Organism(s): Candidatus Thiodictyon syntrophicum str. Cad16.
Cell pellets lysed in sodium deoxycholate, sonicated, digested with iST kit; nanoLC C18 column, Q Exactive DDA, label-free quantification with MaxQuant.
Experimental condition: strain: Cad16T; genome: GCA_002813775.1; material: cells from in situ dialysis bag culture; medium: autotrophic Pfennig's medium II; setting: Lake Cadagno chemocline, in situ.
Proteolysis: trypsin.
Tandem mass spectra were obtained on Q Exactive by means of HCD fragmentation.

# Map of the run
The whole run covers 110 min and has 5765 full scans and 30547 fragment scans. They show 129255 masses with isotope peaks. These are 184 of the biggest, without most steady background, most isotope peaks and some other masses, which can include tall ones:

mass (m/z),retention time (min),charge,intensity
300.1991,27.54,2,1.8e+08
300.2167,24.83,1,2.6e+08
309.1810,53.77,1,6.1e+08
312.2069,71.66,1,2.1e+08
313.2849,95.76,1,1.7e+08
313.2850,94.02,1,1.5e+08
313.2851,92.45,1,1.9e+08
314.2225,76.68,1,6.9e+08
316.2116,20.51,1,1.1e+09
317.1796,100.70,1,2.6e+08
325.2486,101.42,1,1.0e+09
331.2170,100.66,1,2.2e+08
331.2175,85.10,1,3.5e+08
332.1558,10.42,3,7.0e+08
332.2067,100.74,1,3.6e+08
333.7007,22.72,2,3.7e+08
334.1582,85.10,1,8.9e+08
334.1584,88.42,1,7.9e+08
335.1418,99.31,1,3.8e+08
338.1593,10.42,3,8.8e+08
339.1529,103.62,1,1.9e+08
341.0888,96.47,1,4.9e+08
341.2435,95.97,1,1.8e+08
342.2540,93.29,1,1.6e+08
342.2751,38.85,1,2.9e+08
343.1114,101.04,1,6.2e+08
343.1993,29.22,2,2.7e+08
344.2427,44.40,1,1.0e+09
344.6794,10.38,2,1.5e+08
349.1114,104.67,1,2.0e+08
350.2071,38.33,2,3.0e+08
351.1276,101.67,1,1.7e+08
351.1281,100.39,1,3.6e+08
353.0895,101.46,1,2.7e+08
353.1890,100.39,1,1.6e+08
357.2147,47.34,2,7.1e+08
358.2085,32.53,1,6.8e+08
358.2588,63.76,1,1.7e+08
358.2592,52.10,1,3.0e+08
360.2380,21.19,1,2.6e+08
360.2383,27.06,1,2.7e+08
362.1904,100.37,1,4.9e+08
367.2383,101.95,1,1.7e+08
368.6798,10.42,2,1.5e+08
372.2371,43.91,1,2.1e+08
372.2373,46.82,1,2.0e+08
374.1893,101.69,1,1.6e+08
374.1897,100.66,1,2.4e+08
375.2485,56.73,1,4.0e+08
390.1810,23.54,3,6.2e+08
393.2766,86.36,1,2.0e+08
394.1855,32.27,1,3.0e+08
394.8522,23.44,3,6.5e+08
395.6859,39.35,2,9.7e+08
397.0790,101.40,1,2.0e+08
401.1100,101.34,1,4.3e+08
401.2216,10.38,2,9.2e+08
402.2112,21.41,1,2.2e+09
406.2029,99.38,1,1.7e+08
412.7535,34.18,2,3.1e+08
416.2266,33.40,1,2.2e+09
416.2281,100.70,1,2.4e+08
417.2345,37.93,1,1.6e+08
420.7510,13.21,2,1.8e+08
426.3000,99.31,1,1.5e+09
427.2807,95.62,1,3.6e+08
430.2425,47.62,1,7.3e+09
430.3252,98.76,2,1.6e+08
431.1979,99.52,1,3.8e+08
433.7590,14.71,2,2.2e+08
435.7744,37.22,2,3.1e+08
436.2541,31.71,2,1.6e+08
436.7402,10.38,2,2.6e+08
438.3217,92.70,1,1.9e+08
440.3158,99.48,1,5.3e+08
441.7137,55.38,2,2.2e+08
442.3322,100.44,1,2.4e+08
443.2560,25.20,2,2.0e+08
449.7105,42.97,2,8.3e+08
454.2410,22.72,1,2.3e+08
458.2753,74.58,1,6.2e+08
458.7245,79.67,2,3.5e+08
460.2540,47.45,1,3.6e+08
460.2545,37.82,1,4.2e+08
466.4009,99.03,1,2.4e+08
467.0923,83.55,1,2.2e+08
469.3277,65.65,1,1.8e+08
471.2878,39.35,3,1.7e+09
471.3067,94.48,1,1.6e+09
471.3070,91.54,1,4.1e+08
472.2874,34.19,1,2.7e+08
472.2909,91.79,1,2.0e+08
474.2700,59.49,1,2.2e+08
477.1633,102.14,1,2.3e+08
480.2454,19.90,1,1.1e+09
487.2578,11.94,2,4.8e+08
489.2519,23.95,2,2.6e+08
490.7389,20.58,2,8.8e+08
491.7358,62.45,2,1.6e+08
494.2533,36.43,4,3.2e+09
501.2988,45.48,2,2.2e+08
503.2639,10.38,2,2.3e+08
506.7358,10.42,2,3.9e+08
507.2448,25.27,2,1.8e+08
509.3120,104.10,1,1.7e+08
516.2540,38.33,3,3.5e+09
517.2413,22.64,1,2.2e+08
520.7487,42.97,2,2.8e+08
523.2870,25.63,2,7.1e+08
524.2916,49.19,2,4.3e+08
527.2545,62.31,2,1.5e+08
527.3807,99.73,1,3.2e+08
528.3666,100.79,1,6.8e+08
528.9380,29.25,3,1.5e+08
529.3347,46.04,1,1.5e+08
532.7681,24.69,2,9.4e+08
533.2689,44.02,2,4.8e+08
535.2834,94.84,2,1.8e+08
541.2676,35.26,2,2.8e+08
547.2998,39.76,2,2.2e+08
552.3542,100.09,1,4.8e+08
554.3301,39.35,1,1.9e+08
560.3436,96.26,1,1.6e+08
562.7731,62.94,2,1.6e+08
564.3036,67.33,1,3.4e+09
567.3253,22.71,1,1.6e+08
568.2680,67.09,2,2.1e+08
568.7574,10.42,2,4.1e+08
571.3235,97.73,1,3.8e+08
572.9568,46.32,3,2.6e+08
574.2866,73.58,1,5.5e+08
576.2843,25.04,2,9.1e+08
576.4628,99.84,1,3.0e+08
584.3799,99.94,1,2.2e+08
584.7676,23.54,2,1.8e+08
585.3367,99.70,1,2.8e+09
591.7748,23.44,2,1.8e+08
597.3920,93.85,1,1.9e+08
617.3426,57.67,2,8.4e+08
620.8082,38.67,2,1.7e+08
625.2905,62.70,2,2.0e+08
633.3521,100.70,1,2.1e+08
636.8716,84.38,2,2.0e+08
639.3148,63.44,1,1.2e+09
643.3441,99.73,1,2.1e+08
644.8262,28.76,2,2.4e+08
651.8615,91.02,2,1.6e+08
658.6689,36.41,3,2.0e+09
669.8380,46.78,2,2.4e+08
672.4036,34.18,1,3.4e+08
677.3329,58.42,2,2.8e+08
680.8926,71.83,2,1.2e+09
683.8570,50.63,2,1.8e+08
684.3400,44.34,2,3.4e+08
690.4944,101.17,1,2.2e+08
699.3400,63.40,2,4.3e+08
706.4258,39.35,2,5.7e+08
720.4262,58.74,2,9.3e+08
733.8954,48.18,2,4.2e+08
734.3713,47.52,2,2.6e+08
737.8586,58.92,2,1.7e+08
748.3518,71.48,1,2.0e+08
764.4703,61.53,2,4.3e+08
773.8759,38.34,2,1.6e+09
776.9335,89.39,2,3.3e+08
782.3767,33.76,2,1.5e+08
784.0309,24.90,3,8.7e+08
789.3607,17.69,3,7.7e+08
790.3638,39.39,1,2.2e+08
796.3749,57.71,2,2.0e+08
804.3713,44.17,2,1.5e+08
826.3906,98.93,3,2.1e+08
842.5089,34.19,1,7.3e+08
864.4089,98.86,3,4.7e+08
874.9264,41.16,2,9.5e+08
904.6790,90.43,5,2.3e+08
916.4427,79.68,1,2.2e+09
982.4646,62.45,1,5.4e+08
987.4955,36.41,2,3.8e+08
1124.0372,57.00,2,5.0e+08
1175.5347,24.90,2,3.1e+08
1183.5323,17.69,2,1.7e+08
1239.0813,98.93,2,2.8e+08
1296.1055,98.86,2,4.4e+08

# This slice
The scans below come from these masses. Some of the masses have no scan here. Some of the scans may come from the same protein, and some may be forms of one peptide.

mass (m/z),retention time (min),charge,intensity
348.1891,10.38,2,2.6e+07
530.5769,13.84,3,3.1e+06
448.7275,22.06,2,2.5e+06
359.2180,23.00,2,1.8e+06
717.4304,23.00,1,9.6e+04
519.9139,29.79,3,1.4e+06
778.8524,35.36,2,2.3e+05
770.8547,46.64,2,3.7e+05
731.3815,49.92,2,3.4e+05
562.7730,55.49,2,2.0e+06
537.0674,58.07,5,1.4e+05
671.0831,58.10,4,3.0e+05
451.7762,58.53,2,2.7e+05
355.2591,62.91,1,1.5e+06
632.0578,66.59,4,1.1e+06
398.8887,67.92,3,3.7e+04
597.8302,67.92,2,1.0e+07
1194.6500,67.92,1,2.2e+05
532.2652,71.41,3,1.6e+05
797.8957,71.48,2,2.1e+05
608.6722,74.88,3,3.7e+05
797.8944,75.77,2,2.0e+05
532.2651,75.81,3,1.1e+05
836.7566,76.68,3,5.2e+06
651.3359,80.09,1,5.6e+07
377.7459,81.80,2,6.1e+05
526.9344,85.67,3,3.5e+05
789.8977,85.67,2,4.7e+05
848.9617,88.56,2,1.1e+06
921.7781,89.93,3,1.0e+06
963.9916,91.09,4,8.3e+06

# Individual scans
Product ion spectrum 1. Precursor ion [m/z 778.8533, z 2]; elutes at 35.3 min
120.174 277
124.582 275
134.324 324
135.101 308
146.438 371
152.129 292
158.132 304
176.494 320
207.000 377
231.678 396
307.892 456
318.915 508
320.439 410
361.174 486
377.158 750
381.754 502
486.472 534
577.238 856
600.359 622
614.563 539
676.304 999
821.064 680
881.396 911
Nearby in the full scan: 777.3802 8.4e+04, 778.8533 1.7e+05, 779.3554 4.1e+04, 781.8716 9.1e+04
Best hit: (-17.03)-QQHAEVM(+15.99)LSGGMGGR, low, 40%; or (-17.03)-QQHAEVMLSGGM(+15.99)GGR, very low, 20%; or another sequence or form, low, 40%
The doubt is over which residue is modified.
From: Dinitrogenase iron-molybdenum cofactor biosynthesis protein (THSYN_19120, A0A2K8UB87, Candidatus Thiodictyon), if the peptide is right
Fragment ions, assuming the first:
676.304 → b6
881.396 → y9
577.238 → b5
377.158 → b3

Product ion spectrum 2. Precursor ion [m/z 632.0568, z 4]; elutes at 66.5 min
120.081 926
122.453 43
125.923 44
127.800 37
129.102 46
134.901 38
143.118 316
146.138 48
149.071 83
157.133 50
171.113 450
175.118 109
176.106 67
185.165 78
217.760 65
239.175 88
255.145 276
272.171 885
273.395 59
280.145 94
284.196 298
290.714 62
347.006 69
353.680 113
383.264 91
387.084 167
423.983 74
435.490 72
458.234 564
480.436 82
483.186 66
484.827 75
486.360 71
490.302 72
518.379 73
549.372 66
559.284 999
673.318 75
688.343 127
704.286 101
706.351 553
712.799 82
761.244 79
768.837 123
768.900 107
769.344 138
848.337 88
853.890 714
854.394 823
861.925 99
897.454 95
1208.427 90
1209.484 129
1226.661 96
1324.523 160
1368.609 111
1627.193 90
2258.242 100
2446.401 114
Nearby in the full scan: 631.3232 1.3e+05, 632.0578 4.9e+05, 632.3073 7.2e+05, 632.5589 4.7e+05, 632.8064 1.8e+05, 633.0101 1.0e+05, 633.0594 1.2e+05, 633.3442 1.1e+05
Best hit: VAIVDFDVHHGNGTEDIFTGEPR, fairly high, 90%
From: Deacetylase (THSYN_26950, A0A2K8UFD9, Candidatus Thiodictyon)
Fragment ions:
559.284 → y5
120.081 → imm F
272.171 → y2
854.394 → b16++ iso1
853.890 → b16++
458.234 → y4
706.351 → y6
171.113 → b2
143.118 → a2
284.196 → b3
255.145 → y2-NH3
688.343 → y6-H2O
353.680 → y6++
175.118 → y1
280.145 → y5++
383.264 → b4

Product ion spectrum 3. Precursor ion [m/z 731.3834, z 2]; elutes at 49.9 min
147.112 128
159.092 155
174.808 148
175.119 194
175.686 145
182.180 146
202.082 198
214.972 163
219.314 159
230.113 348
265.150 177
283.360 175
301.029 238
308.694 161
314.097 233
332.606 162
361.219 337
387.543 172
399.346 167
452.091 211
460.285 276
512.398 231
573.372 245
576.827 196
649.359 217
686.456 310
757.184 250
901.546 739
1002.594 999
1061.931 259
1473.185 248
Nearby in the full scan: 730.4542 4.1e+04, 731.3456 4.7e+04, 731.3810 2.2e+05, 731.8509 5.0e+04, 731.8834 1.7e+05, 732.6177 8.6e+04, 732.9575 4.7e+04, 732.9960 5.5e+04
Best hit: SNEETQSLIVSVR, high, 99%
From: Glycine zipper domain-containing protein (THSYN_32480, A0A2K8UJM2, Candidatus Thiodictyon)
Fragment ions:
1002.594 → y9
901.546 → y8
230.113 → int. TQ
361.219 → y3
686.456 → y6
460.285 → y4
573.372 → y5
314.097 → b3-NH3
202.082 → b2
175.119 → y1

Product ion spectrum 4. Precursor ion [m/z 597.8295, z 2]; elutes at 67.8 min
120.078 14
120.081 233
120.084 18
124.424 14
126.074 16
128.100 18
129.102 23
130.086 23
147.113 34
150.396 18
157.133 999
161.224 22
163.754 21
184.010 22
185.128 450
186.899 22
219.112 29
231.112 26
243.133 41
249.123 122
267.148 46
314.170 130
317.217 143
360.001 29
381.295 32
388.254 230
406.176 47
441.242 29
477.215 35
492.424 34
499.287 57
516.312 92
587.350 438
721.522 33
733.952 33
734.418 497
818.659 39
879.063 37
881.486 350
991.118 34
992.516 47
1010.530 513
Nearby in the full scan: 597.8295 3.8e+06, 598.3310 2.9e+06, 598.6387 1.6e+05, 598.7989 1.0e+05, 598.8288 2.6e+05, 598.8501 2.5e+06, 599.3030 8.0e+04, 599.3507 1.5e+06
Best hit: AIEFFAQAGIK, high, 99%
From: Dinitrogenase iron-molybdenum cofactor biosynthesis protein (THSYN_19120, A0A2K8UB87, Candidatus Thiodictyon)
Fragment ions:
157.133 → a2
1010.530 → y9
734.418 → y7
185.128 → b2
587.350 → y6
881.486 → y8
120.081 → imm F
388.254 → y4
317.217 → y3
314.170 → b3
516.312 → y5
499.287 → y5-NH3
992.516 → y9-H2O
243.133 → int. IE
147.113 → y1
219.112 → int. FA
441.242 → y8++
129.102 → y1-H2O
130.086 → y1-NH3

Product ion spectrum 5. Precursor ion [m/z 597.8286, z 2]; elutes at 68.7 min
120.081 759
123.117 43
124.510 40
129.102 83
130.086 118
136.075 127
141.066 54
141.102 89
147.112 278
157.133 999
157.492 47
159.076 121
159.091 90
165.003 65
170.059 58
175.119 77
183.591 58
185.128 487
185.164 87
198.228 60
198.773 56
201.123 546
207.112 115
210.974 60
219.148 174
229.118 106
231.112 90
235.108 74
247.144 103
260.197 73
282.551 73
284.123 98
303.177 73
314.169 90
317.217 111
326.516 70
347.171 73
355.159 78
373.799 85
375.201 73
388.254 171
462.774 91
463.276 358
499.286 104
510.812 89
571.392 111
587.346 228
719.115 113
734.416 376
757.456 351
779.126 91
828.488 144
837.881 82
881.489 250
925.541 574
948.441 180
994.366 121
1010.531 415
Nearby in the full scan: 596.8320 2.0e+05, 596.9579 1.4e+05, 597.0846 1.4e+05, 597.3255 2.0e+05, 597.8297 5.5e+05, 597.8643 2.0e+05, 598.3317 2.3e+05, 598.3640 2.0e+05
The same precursor as scan 4. The peaks in common include scan 4's b3, y1, y3, y4, y6, y7, y8 and y9.
Best hit: AIEFFAQAGIK, high, 99%
From: Dinitrogenase iron-molybdenum cofactor biosynthesis protein (THSYN_19120, A0A2K8UB87, Candidatus Thiodictyon)
Fragment ions:
157.133 → a2
120.081 → imm F
185.128 → b2
1010.531 → y9
734.416 → y7
147.112 → y1
881.489 → y8
587.346 → y6
388.254 → y4
130.086 → y1-NH3
317.217 → y3
499.286 → y5-NH3
314.169 → b3
129.102 → y1-H2O
260.197 → y2
347.171 → int. FAQ

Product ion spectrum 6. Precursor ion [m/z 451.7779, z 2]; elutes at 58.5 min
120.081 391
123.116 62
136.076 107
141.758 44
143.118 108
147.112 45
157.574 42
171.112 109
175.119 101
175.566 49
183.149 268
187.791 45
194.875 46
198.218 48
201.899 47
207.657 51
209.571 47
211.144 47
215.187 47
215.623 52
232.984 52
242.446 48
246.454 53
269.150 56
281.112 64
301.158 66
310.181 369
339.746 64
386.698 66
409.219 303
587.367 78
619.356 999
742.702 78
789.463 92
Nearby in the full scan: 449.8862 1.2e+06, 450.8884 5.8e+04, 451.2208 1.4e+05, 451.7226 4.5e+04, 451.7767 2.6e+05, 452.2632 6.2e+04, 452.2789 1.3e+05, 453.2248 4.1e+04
Best hit: LGLPIAYR, high, 98%
From: Lipoprotein (THSYN_04565, A0A2K8U3Z3, Candidatus Thiodictyon)
Fragment ions:
619.356 → y5
310.181 → y5++
409.219 → y3
183.149 → int. LP-CO
171.112 → b2
143.118 → a2
136.076 → imm Y
175.119 → y1
789.463 → y7
211.144 → int. LP

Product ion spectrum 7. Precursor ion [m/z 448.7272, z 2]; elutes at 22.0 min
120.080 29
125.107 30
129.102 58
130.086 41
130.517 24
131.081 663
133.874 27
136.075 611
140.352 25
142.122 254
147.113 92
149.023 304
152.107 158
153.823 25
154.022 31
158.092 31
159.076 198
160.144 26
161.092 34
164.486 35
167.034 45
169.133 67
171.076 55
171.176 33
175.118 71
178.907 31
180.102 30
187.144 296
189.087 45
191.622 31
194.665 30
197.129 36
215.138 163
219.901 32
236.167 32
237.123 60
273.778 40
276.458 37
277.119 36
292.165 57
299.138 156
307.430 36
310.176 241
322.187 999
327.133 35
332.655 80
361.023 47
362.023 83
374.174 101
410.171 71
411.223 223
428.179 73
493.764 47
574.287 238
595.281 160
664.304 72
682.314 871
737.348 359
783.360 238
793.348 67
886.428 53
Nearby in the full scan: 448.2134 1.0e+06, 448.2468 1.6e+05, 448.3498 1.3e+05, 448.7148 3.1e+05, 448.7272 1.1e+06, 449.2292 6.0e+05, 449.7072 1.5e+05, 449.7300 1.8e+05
Best hit: LTSGTDFR, high, 99%
From: Deacetylase (THSYN_26950, A0A2K8UFD9, Candidatus Thiodictyon)
Fragment ions:
322.187 → y2
682.314 → y6
187.144 → a2
783.360 → y7
215.138 → b2
595.281 → y5
332.655 → y6-H2O++
664.304 → y6-H2O
175.118 → y1
197.129 → b2-H2O
158.092 → y1-NH3
120.080 → imm F

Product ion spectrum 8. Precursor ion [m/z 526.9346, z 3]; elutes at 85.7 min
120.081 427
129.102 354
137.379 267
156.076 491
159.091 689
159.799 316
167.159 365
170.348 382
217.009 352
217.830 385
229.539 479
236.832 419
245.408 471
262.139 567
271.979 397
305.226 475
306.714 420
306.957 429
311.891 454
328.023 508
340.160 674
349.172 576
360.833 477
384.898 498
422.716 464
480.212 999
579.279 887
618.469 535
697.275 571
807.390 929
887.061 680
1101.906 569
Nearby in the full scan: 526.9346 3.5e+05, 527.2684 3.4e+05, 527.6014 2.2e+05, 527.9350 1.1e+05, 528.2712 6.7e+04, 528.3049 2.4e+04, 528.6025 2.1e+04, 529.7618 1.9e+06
Best hit: SAGAAIMAVDLVMSDK, fairly high, 90%
From: Deacetylase (THSYN_26950, A0A2K8UFD9, Candidatus Thiodictyon)
Fragment ions:
480.212 → y4
807.390 → y7
579.279 → y5
340.160 → b5-H2O
349.172 → y3
262.139 → y2
129.102 → y1-H2O

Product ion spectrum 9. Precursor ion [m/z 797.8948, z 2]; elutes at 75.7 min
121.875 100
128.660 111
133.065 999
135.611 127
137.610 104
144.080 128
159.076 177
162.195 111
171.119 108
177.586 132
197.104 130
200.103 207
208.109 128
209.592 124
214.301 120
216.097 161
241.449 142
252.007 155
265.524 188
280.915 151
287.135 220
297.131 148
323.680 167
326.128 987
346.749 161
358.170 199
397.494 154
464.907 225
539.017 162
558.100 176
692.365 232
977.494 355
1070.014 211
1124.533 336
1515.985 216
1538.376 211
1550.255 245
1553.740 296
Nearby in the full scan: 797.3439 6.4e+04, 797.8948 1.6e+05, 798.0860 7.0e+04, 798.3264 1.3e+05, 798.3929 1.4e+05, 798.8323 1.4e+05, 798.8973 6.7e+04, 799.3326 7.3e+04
Best hit: SAGAAIM(+15.99)AVDLVMSDK, fairly high, 90%
From: Deacetylase (THSYN_26950, A0A2K8UFD9, Candidatus Thiodictyon)
Fragment ions:
977.494 → y9
1124.533 → y10
692.365 → y6
287.135 → b4
200.103 → int. AGA
358.170 → b5
159.076 → b2
216.097 → b3

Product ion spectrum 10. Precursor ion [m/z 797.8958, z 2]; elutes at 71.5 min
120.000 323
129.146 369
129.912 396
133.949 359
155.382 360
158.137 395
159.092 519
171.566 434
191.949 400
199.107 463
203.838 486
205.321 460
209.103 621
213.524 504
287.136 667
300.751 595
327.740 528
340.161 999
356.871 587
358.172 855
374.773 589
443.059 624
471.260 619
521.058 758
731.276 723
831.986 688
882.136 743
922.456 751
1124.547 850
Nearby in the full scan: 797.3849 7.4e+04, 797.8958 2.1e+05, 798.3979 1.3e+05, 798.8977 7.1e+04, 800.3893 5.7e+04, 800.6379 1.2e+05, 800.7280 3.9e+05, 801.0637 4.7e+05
The same precursor as scan 9, but 4 min earlier. A modification may sit on another residue here, which would move the fragments between the two sites. The peaks in common include that scan's b4, b5 and y10.
Best hit: SAGAAIMAVDLVM(+15.99)SDK, fairly high, 90%
From: Deacetylase (THSYN_26950, A0A2K8UFD9, Candidatus Thiodictyon)
Fragment ions:
340.161 → b5-H2O
358.172 → b5
1124.547 → y10
922.456 → y8
287.136 → b4
471.260 → b6

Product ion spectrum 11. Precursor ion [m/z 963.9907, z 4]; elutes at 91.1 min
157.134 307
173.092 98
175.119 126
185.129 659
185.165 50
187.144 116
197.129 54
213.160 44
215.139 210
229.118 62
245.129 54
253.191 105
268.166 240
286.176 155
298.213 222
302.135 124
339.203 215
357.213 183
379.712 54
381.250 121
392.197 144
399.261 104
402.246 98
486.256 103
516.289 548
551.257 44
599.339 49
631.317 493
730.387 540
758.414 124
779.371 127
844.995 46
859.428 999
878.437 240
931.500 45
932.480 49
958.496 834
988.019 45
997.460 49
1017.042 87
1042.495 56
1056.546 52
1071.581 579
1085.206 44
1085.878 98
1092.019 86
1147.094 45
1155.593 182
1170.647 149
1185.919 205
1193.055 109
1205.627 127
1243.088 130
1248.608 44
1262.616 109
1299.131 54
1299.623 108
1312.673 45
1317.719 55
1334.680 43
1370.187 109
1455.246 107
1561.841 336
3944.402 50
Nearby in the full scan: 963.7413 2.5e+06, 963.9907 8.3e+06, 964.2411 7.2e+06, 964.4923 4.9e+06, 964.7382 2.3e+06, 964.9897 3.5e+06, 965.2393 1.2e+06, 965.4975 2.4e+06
Best hit: IAITAETDQGLDSQVAQHFGHAPFFVLVEVDNGAVR via the M+1 peak, high, 98%
From: Dinitrogenase iron-molybdenum cofactor biosynthesis protein (THSYN_19120, A0A2K8UB87, Candidatus Thiodictyon)
Fragment ions:
859.428 → y8
958.496 → y9
185.129 → b2
1071.581 → y10
516.289 → y5
730.387 → y7
631.317 → y6
1561.841 → y14
157.134 → a2
268.166 → int. AIT-H2O
298.213 → b3
215.139 → int. IT
357.213 → int. AITA
1155.593 → y21++
286.176 → int. AIT
1170.647 → y11
392.197 → int. PFF
175.119 → y1
302.135 → int. TAE
381.250 → b4-H2O
187.144 → int. IT-CO
1370.187 → y25++
1455.246 → y27++
399.261 → b4
173.092 → int. TA
402.246 → y4
229.118 → int. LD
1317.719 → y12
245.129 → int. PF
197.129 → int. IT-H2O
185.165 → int. VL-CO
599.339 → b6
1312.673 → y24++
213.160 → int. VL
1085.206 → y30+++

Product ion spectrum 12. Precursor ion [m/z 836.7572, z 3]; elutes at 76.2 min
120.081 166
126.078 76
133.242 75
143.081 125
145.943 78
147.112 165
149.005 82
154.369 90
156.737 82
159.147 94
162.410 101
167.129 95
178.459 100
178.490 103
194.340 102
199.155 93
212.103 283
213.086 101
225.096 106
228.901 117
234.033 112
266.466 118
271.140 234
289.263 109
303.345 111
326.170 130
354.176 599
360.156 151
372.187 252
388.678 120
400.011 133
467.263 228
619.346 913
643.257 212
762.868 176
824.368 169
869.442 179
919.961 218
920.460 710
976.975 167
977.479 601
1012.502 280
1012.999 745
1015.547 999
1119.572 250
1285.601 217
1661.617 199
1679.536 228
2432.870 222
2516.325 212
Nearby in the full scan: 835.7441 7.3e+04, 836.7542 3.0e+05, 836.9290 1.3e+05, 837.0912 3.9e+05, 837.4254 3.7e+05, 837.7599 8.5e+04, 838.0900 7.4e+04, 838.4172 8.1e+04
Best hit: AAQTIANPFAENHQPGEIPDFIK, fairly high, 90%
From: Dinitrogenase iron-molybdenum cofactor biosynthesis protein (THSYN_19120, A0A2K8UB87, Candidatus Thiodictyon)
Fragment ions:
1015.547 → y9
619.346 → y5
354.176 → b4-H2O
212.103 → int. NP
1012.502 → y18++
372.187 → b4
1119.572 → y20++
271.140 → b3
467.263 → b5-H2O
919.961 → y16++
976.975 → y17++
120.081 → imm F
147.112 → y1
360.156 → int. PDF
326.170 → int. IPD
143.081 → b2
213.086 → int. PD

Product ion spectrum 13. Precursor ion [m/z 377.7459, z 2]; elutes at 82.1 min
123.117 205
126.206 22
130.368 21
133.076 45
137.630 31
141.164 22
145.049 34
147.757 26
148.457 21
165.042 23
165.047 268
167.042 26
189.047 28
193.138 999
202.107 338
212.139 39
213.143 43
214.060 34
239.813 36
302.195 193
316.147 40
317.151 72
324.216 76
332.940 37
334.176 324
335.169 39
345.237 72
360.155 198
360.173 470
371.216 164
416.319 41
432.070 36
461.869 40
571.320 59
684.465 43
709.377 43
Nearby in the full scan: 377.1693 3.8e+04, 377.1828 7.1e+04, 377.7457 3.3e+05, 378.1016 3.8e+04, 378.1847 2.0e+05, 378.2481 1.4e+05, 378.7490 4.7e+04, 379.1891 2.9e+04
Best hit: unidentified

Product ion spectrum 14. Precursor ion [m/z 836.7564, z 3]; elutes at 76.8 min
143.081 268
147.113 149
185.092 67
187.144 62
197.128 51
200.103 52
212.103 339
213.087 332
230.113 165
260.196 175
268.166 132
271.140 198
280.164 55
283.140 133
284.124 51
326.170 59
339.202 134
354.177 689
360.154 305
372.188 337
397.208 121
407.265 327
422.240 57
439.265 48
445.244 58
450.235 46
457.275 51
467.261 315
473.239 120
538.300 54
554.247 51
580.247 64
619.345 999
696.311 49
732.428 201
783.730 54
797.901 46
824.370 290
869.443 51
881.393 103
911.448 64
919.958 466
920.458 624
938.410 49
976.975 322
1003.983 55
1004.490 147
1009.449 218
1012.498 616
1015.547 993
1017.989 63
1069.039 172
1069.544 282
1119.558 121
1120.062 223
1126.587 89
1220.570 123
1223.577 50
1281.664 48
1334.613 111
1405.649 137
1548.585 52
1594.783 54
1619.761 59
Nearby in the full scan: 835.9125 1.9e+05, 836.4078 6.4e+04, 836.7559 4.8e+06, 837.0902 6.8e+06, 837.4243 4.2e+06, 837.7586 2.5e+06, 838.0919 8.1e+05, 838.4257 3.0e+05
Same precursor as scan 12. Recurring here: scan 12's b4, y1, y5, y9, y16++, y17++, y18++ and y20++.
Best hit: AAQTIANPFAENHQPGEIPDFIK, high, 99%
From: Dinitrogenase iron-molybdenum cofactor biosynthesis protein (THSYN_19120, A0A2K8UB87, Candidatus Thiodictyon)
Fragment ions:
619.345 → y5
1015.547 → y9
354.177 → b4-H2O
920.458 → y16++ iso1
1012.498 → y18++
919.958 → y16++
212.103 → int. NP
372.188 → b4
213.087 → int. PD
407.265 → y3
976.975 → y17++
467.261 → b5-H2O
360.154 → int. PDF
1069.544 → y19++ iso1
143.081 → b2
1120.062 → y20++ iso1
732.428 → y6
271.140 → b3
260.196 → y2
1069.039 → y19++
230.113 → int. QT
147.113 → y1
283.140 → int. ANP
1119.558 → y20++
397.208 → int. PGEI
473.239 → int. IPDF
1126.587 → y10-NH3
185.092 → int. PD-CO
911.448 → y16-NH3++
326.170 → int. IPD
1003.983 → y18-NH3++
538.300 → b6-H2O
1594.783 → y14
200.103 → int. AQ
284.124 → int. PGE
696.311 → int. PFAENH
797.901 → y14++

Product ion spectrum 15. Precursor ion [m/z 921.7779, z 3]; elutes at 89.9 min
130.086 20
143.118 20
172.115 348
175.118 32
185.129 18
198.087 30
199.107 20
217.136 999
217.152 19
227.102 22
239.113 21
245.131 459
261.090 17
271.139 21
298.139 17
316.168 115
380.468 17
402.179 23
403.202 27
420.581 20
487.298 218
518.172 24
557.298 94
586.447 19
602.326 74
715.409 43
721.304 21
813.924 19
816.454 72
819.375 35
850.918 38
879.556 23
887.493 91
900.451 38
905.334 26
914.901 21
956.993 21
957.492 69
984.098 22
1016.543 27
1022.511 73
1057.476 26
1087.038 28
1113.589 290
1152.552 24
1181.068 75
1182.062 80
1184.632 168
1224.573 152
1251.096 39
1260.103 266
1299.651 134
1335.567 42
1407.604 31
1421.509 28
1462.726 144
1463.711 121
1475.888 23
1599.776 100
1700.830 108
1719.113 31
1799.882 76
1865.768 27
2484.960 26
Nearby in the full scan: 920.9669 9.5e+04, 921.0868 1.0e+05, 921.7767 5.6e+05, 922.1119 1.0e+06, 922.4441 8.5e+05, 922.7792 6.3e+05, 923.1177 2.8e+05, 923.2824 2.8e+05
Best hit: MIASGMEMLVTHYDAPEATLDQLAR, high, 99%
From: Deacetylase (THSYN_26950, A0A2K8UFD9, Candidatus Thiodictyon)
Fragment ions:
217.136 → a2
245.131 → b2
1113.589 → y10
1260.103 → y23++
487.298 → y4
1184.632 → y11
1224.573 → y22++
1462.726 → y13
1299.651 → y12
316.168 → b3
1700.830 → y15
1599.776 → y14
557.298 → y10++
887.493 → y8
1799.882 → y16
1181.068 → y21++
602.326 → y5
1022.511 → y18++
816.454 → y7
715.409 → y6
900.451 → y16++
850.918 → y15++
175.118 → y1
1087.038 → y19++
1016.543 → y9
403.202 → b4
1152.552 → y20++
402.179 → int. THY
227.102 → int. PE
956.993 → y17++
239.113 → int. TH
199.107 → int. PE-CO
185.129 → int. IA
298.139 → int. APE
261.090 → int. ME

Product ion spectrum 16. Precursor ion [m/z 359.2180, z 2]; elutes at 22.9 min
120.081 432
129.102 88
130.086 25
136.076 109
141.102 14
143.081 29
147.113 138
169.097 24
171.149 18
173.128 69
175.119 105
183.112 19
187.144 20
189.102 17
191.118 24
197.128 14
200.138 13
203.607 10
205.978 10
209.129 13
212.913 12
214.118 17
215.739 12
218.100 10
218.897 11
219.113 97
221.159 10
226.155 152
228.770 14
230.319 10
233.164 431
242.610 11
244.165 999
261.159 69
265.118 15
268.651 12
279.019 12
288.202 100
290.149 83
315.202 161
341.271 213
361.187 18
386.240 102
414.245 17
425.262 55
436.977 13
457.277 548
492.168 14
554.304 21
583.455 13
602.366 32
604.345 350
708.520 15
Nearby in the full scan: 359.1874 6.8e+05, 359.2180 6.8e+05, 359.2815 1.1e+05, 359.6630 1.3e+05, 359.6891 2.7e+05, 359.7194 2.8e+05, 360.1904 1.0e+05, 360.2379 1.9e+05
Best hit: IFAAAPK, high, 99%
From: Deacetylase (THSYN_26950, A0A2K8UFD9, Candidatus Thiodictyon)
Fragment ions:
244.165 → y2
457.277 → y5
120.081 → imm F
233.164 → a2
604.345 → y6
315.202 → y3
226.155 → y2-H2O
147.113 → y1
386.240 → y4
219.113 → int. FA
129.102 → y1-H2O
290.149 → int. FAA
261.159 → b2
143.081 → int. AA
130.086 → y1-NH3
169.097 → int. AP
191.118 → int. FA-CO
361.187 → int. FAAA
214.118 → int. AAA
141.102 → int. AP-CO

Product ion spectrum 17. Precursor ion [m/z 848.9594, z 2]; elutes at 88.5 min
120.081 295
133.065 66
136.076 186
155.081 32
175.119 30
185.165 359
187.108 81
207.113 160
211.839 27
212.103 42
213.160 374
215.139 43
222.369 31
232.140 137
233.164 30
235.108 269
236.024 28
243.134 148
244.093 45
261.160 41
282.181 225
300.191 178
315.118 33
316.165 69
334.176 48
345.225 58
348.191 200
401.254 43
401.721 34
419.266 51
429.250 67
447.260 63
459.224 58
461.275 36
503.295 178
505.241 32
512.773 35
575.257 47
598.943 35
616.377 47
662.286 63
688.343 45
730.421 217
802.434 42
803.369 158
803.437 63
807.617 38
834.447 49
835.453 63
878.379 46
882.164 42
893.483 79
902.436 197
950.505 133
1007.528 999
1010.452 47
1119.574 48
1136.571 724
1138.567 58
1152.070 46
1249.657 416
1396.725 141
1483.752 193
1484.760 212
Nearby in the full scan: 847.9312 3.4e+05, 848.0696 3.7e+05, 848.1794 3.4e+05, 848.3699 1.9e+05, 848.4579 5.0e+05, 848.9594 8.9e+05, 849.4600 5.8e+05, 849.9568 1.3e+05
Best hit: IVSFLEGGYNLSALGR via the M+1 peak, high, 99%
From: Deacetylase (THSYN_26950, A0A2K8UFD9, Candidatus Thiodictyon)
Fragment ions:
1007.528 → y10
1136.571 → y11
1249.657 → y12
213.160 → b2
185.165 → a2
120.081 → imm F
235.108 → int. SF
282.181 → b3-H2O
730.421 → y7
1484.760 → y14 iso1
348.191 → int. SFL
1483.752 → y14
136.076 → imm Y
300.191 → b3
503.295 → y5
207.113 → int. SF-CO
243.134 → int. LE
1396.725 → y13
232.140 → y2
950.505 → y9
187.108 → int. VS
893.483 → y8
316.165 → int. VSF-H2O
429.250 → b4-H2O
447.260 → b4
803.437 → b8
345.225 → y3
419.266 → a4
334.176 → int. VSF
616.377 → y6
244.093 → int. EGG
215.139 → int. LE-CO
261.160 → int. FL
175.119 → y1
233.164 → int. FL-CO

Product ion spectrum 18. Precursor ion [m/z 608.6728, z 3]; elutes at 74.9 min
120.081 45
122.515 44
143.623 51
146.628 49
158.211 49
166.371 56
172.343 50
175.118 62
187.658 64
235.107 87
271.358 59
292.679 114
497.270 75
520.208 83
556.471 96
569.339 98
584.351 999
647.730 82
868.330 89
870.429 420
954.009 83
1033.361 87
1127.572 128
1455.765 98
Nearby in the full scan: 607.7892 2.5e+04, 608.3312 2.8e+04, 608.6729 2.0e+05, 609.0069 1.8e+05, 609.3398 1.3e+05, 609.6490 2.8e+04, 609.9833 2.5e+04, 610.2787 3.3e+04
Best hit: RLDLAADDLSGLPLAGAR, fairly high, 90%
From: NAD(P)-dependent oxidoreductase (THSYN_03375, A0A2K8U3H7, Candidatus Thiodictyon)
Fragment ions:
584.351 → y6
870.429 → b8
1127.572 → b11
292.679 → y6++
569.339 → b5
175.118 → y1

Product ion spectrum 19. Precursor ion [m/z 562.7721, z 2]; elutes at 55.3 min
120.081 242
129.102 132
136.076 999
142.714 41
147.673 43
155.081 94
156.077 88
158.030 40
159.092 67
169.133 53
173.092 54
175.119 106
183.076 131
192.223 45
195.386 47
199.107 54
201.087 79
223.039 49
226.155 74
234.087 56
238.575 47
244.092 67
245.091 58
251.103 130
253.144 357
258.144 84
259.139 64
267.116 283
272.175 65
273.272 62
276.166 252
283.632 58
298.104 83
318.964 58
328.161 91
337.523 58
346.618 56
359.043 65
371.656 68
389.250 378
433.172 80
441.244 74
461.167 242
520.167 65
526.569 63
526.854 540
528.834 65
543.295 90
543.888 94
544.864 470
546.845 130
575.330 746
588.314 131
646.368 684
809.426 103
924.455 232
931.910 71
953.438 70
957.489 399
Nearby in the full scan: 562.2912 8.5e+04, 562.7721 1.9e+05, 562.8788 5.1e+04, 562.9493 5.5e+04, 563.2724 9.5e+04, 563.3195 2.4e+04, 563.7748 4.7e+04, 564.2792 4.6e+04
Best hit: EADYAWITR, high, 99%
From: Deacetylase (THSYN_26950, A0A2K8UFD9, Candidatus Thiodictyon)
Fragment ions:
136.076 → imm Y
575.330 → y4
646.368 → y5
389.250 → y3
276.166 → y2
461.167 → b4-H2O
924.455 → y7
183.076 → b2-H2O
175.119 → y1
809.426 → y6
298.104 → b3-H2O
201.087 → b2
159.092 → imm W
259.139 → y2-NH3
173.092 → a2

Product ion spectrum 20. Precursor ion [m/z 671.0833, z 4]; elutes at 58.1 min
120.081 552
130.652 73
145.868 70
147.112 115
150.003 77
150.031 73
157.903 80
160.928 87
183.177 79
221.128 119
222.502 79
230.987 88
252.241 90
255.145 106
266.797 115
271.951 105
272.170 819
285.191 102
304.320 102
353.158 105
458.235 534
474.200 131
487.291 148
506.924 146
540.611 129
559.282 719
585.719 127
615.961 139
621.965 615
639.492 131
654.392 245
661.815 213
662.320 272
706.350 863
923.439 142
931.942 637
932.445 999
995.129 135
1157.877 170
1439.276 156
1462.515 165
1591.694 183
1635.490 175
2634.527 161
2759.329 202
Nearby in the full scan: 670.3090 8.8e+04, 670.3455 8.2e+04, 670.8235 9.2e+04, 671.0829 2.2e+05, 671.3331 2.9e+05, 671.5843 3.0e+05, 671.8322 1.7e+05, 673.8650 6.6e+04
Against scan 2, this peptide measures about 156.11 Da heavier. Shared peaks include that scan's y2, y4, y5 and y6. Shifted by that mass, divided by the ion's charge: that scan's b16++ to 931.942 (b17++ here).
Best hit: RVAIVDFDVHHGNGTEDIFTGEPR, fairly high, 90%
From: Deacetylase (THSYN_26950, A0A2K8UFD9, Candidatus Thiodictyon)
Fragment ions:
932.445 → b17++ iso1
706.350 → y6
272.170 → y2
559.282 → y5
931.942 → b17++
120.081 → b2-NH3++
458.235 → y4
654.392 → b6
255.145 → y2-NH3

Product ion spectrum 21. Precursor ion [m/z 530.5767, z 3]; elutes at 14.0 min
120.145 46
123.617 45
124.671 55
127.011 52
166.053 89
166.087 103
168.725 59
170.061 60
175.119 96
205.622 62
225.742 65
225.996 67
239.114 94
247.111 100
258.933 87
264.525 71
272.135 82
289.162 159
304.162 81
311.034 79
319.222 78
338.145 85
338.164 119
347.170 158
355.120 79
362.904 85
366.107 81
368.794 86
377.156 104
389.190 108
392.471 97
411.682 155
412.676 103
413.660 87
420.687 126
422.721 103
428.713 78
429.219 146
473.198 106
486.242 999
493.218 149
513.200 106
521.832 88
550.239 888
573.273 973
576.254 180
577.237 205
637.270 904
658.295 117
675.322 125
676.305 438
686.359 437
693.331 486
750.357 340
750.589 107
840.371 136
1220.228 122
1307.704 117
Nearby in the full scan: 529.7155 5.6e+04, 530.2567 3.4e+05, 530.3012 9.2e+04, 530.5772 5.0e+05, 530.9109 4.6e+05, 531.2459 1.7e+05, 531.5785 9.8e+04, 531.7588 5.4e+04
Best hit: QQHAEVM(+15.99)LSGGM(+15.99)GGR, high, 99%
From: Dinitrogenase iron-molybdenum cofactor biosynthesis protein (THSYN_19120, A0A2K8UB87, Candidatus Thiodictyon)
Fragment ions:
486.242 → y6-CH4SO
573.273 → y7-CH4SO
637.270 → y7
550.239 → y6
693.331 → b6
676.305 → b6-NH3
686.359 → y8-CH4SO
750.357 → y8
577.237 → b5-NH3
576.254 → b5-H2O
289.162 → y3
347.170 → b6++
411.682 → b7-H2O++
493.218 → y5
429.219 → y5-CH4SO
840.371 → b7
420.687 → b7++
675.322 → b6-H2O
338.164 → b6-H2O++
658.295 → y13-H2O++
377.156 → b3-NH3
247.111 → y5++
175.119 → y1
239.114 → b2-H2O
338.145 → int. HAE
272.135 → y3-NH3

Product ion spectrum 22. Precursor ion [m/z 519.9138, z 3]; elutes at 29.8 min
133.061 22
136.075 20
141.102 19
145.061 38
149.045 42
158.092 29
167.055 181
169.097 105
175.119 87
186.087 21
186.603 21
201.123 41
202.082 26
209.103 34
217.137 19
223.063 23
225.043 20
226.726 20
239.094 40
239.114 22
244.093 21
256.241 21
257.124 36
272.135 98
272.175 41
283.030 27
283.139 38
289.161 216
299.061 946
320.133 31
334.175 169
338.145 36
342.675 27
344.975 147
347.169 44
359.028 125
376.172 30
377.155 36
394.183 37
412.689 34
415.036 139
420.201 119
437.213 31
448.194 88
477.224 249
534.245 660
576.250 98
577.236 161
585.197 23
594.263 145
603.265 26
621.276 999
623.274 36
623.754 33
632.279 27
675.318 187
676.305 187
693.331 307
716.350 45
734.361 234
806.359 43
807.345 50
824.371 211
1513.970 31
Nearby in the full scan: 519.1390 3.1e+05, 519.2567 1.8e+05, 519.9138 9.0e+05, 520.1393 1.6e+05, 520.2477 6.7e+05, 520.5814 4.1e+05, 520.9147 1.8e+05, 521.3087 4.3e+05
Against scan 21, this peptide measures about 31.99 Da lighter. Shared peaks include that scan's b6, b6++, y1 and y3.
Best hit: QQHAEVMLSGGMGGR, high, 99%
From: Dinitrogenase iron-molybdenum cofactor biosynthesis protein (THSYN_19120, A0A2K8UB87, Candidatus Thiodictyon)
Fragment ions:
621.276 → y7
534.245 → y6
693.331 → b6
477.224 → y5
734.361 → y8
289.161 → y3
824.371 → b7
675.318 → b6-H2O
676.305 → b6-NH3
577.236 → b5-NH3
594.263 → b5
420.201 → y4
272.135 → y3-NH3
576.250 → b5-H2O
448.194 → b4-NH3
175.119 → y1
807.345 → b7-NH3
716.350 → y8-H2O
347.169 → b6++
806.359 → b7-H2O
201.123 → int. LS
145.061 → int. SG
394.183 → b3
257.124 → b2
377.155 → b3-NH3
338.145 → int. HAE
412.689 → b7++
209.103 → int. HA
437.213 → int. HAEV
320.133 → int. HAE-H2O
376.172 → b3-H2O
158.092 → y1-NH3
202.082 → int. SGG
603.265 → y7-H2O
239.114 → y5++

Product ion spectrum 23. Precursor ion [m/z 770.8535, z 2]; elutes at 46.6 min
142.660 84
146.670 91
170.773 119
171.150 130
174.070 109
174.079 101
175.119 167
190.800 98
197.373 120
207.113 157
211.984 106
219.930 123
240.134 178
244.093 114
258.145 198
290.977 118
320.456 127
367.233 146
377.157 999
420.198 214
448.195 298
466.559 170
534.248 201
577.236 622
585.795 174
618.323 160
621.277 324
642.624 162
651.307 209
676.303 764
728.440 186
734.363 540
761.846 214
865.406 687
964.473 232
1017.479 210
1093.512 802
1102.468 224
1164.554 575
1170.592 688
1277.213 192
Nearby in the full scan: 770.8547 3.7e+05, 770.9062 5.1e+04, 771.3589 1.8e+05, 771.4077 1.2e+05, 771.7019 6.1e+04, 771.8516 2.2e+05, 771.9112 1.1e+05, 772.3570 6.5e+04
Against scan 22, the neutral mass is about 17.03 Da lighter. The peaks in common include scan 22's y1, y4, y6, y7 and y8. Shifted by that mass: that scan's b3 to 377.157, b5 to 577.236, b6 to 676.303.
Best hit: (-17.03)-QQHAEVMLSGGMGGR, high, 99%
From: Dinitrogenase iron-molybdenum cofactor biosynthesis protein (THSYN_19120, A0A2K8UB87, Candidatus Thiodictyon)
Fragment ions:
377.157 → b3
1093.512 → y11
676.303 → b6
865.406 → y9
577.236 → b5
1164.554 → y12
734.363 → y8
621.277 → y7
448.195 → b4
964.473 → y10
420.198 → y4
761.846 → parent-H2O++
651.307 → y13++
534.248 → y6
258.145 → int. LSG
240.134 → int. LSG-H2O
175.119 → y1

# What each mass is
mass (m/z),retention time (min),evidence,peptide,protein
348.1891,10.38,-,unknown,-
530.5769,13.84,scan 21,QQHAEVM(+15.99)LSGGM(+15.99)GGR,Dinitrogenase iron-molybdenum cofactor biosynthesis protein (A0A2K8UB87)
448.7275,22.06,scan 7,LTSGTDFR,Deacetylase (A0A2K8UFD9)
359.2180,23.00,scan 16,IFAAAPK,Deacetylase (A0A2K8UFD9)
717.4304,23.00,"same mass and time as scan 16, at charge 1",IFAAAPK,Deacetylase (A0A2K8UFD9)
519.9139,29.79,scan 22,QQHAEVMLSGGMGGR,Dinitrogenase iron-molybdenum cofactor biosynthesis protein (A0A2K8UB87)
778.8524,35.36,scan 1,(-17.03)-QQHAEVM(+15.99)LSGGMGGR (only a guess),"Dinitrogenase iron-molybdenum cofactor biosynthesis protein (A0A2K8UB87), if the peptide is right"
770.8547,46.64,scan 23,(-17.03)-QQHAEVMLSGGMGGR,Dinitrogenase iron-molybdenum cofactor biosynthesis protein (A0A2K8UB87)
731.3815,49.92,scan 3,SNEETQSLIVSVR,Glycine zipper domain-containing protein (A0A2K8UJM2)
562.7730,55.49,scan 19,EADYAWITR,Deacetylase (A0A2K8UFD9)
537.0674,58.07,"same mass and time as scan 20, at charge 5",RVAIVDFDVHHGNGTEDIFTGEPR,Deacetylase (A0A2K8UFD9)
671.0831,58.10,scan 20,RVAIVDFDVHHGNGTEDIFTGEPR,Deacetylase (A0A2K8UFD9)
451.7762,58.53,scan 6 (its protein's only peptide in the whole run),LGLPIAYR,Lipoprotein (A0A2K8U3Z3) (rests on one peptide)
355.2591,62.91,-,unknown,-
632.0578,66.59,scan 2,VAIVDFDVHHGNGTEDIFTGEPR,Deacetylase (A0A2K8UFD9)
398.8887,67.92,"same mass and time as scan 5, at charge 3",AIEFFAQAGIK,Dinitrogenase iron-molybdenum cofactor biosynthesis protein (A0A2K8UB87)
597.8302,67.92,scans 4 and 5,AIEFFAQAGIK,Dinitrogenase iron-molybdenum cofactor biosynthesis protein (A0A2K8UB87)
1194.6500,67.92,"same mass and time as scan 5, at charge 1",AIEFFAQAGIK,Dinitrogenase iron-molybdenum cofactor biosynthesis protein (A0A2K8UB87)
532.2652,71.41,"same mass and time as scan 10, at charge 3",SAGAAIMAVDLVM(+15.99)SDK,Deacetylase (A0A2K8UFD9)
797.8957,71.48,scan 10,SAGAAIMAVDLVM(+15.99)SDK,Deacetylase (A0A2K8UFD9)
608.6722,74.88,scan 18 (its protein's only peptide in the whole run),RLDLAADDLSGLPLAGAR,NAD(P)-dependent oxidoreductase (A0A2K8U3H7) (rests on one peptide)
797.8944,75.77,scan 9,SAGAAIM(+15.99)AVDLVMSDK,Deacetylase (A0A2K8UFD9)
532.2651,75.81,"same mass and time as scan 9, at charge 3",SAGAAIM(+15.99)AVDLVMSDK,Deacetylase (A0A2K8UFD9)
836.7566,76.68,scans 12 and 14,AAQTIANPFAENHQPGEIPDFIK,Dinitrogenase iron-molybdenum cofactor biosynthesis protein (A0A2K8UB87)
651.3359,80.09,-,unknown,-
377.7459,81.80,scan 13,unknown,-
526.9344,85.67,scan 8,SAGAAIMAVDLVMSDK,Deacetylase (A0A2K8UFD9)
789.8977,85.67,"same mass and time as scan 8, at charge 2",SAGAAIMAVDLVMSDK,Deacetylase (A0A2K8UFD9)
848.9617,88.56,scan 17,IVSFLEGGYNLSALGR via the M+1 peak,Deacetylase (A0A2K8UFD9)
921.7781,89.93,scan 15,MIASGMEMLVTHYDAPEATLDQLAR,Deacetylase (A0A2K8UFD9)
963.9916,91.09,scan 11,IAITAETDQGLDSQVAQHFGHAPFFVLVEVDNGAVR via the M+1 peak,Dinitrogenase iron-molybdenum cofactor biosynthesis protein (A0A2K8UB87)

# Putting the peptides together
- Scans 2, 7, 8, 9, 10, 15, 16, 17, 19 and 20: 8 peptides of Deacetylase (THSYN_26950, A0A2K8UFD9, Candidatus Thiodictyon). These scans cover residues 34-58, 68-74, 99-114, 158-181, 213-220, 260-268 and 282-297 of its 310 residues.
- Scans 4, 5, 11, 12, 14, 21, 22 and 23: 4 peptides of Dinitrogenase iron-molybdenum cofactor biosynthesis protein (THSYN_19120, A0A2K8UB87, Candidatus Thiodictyon). These scans cover residues 3-87 of its 129 residues. Scan 1 may belong here too.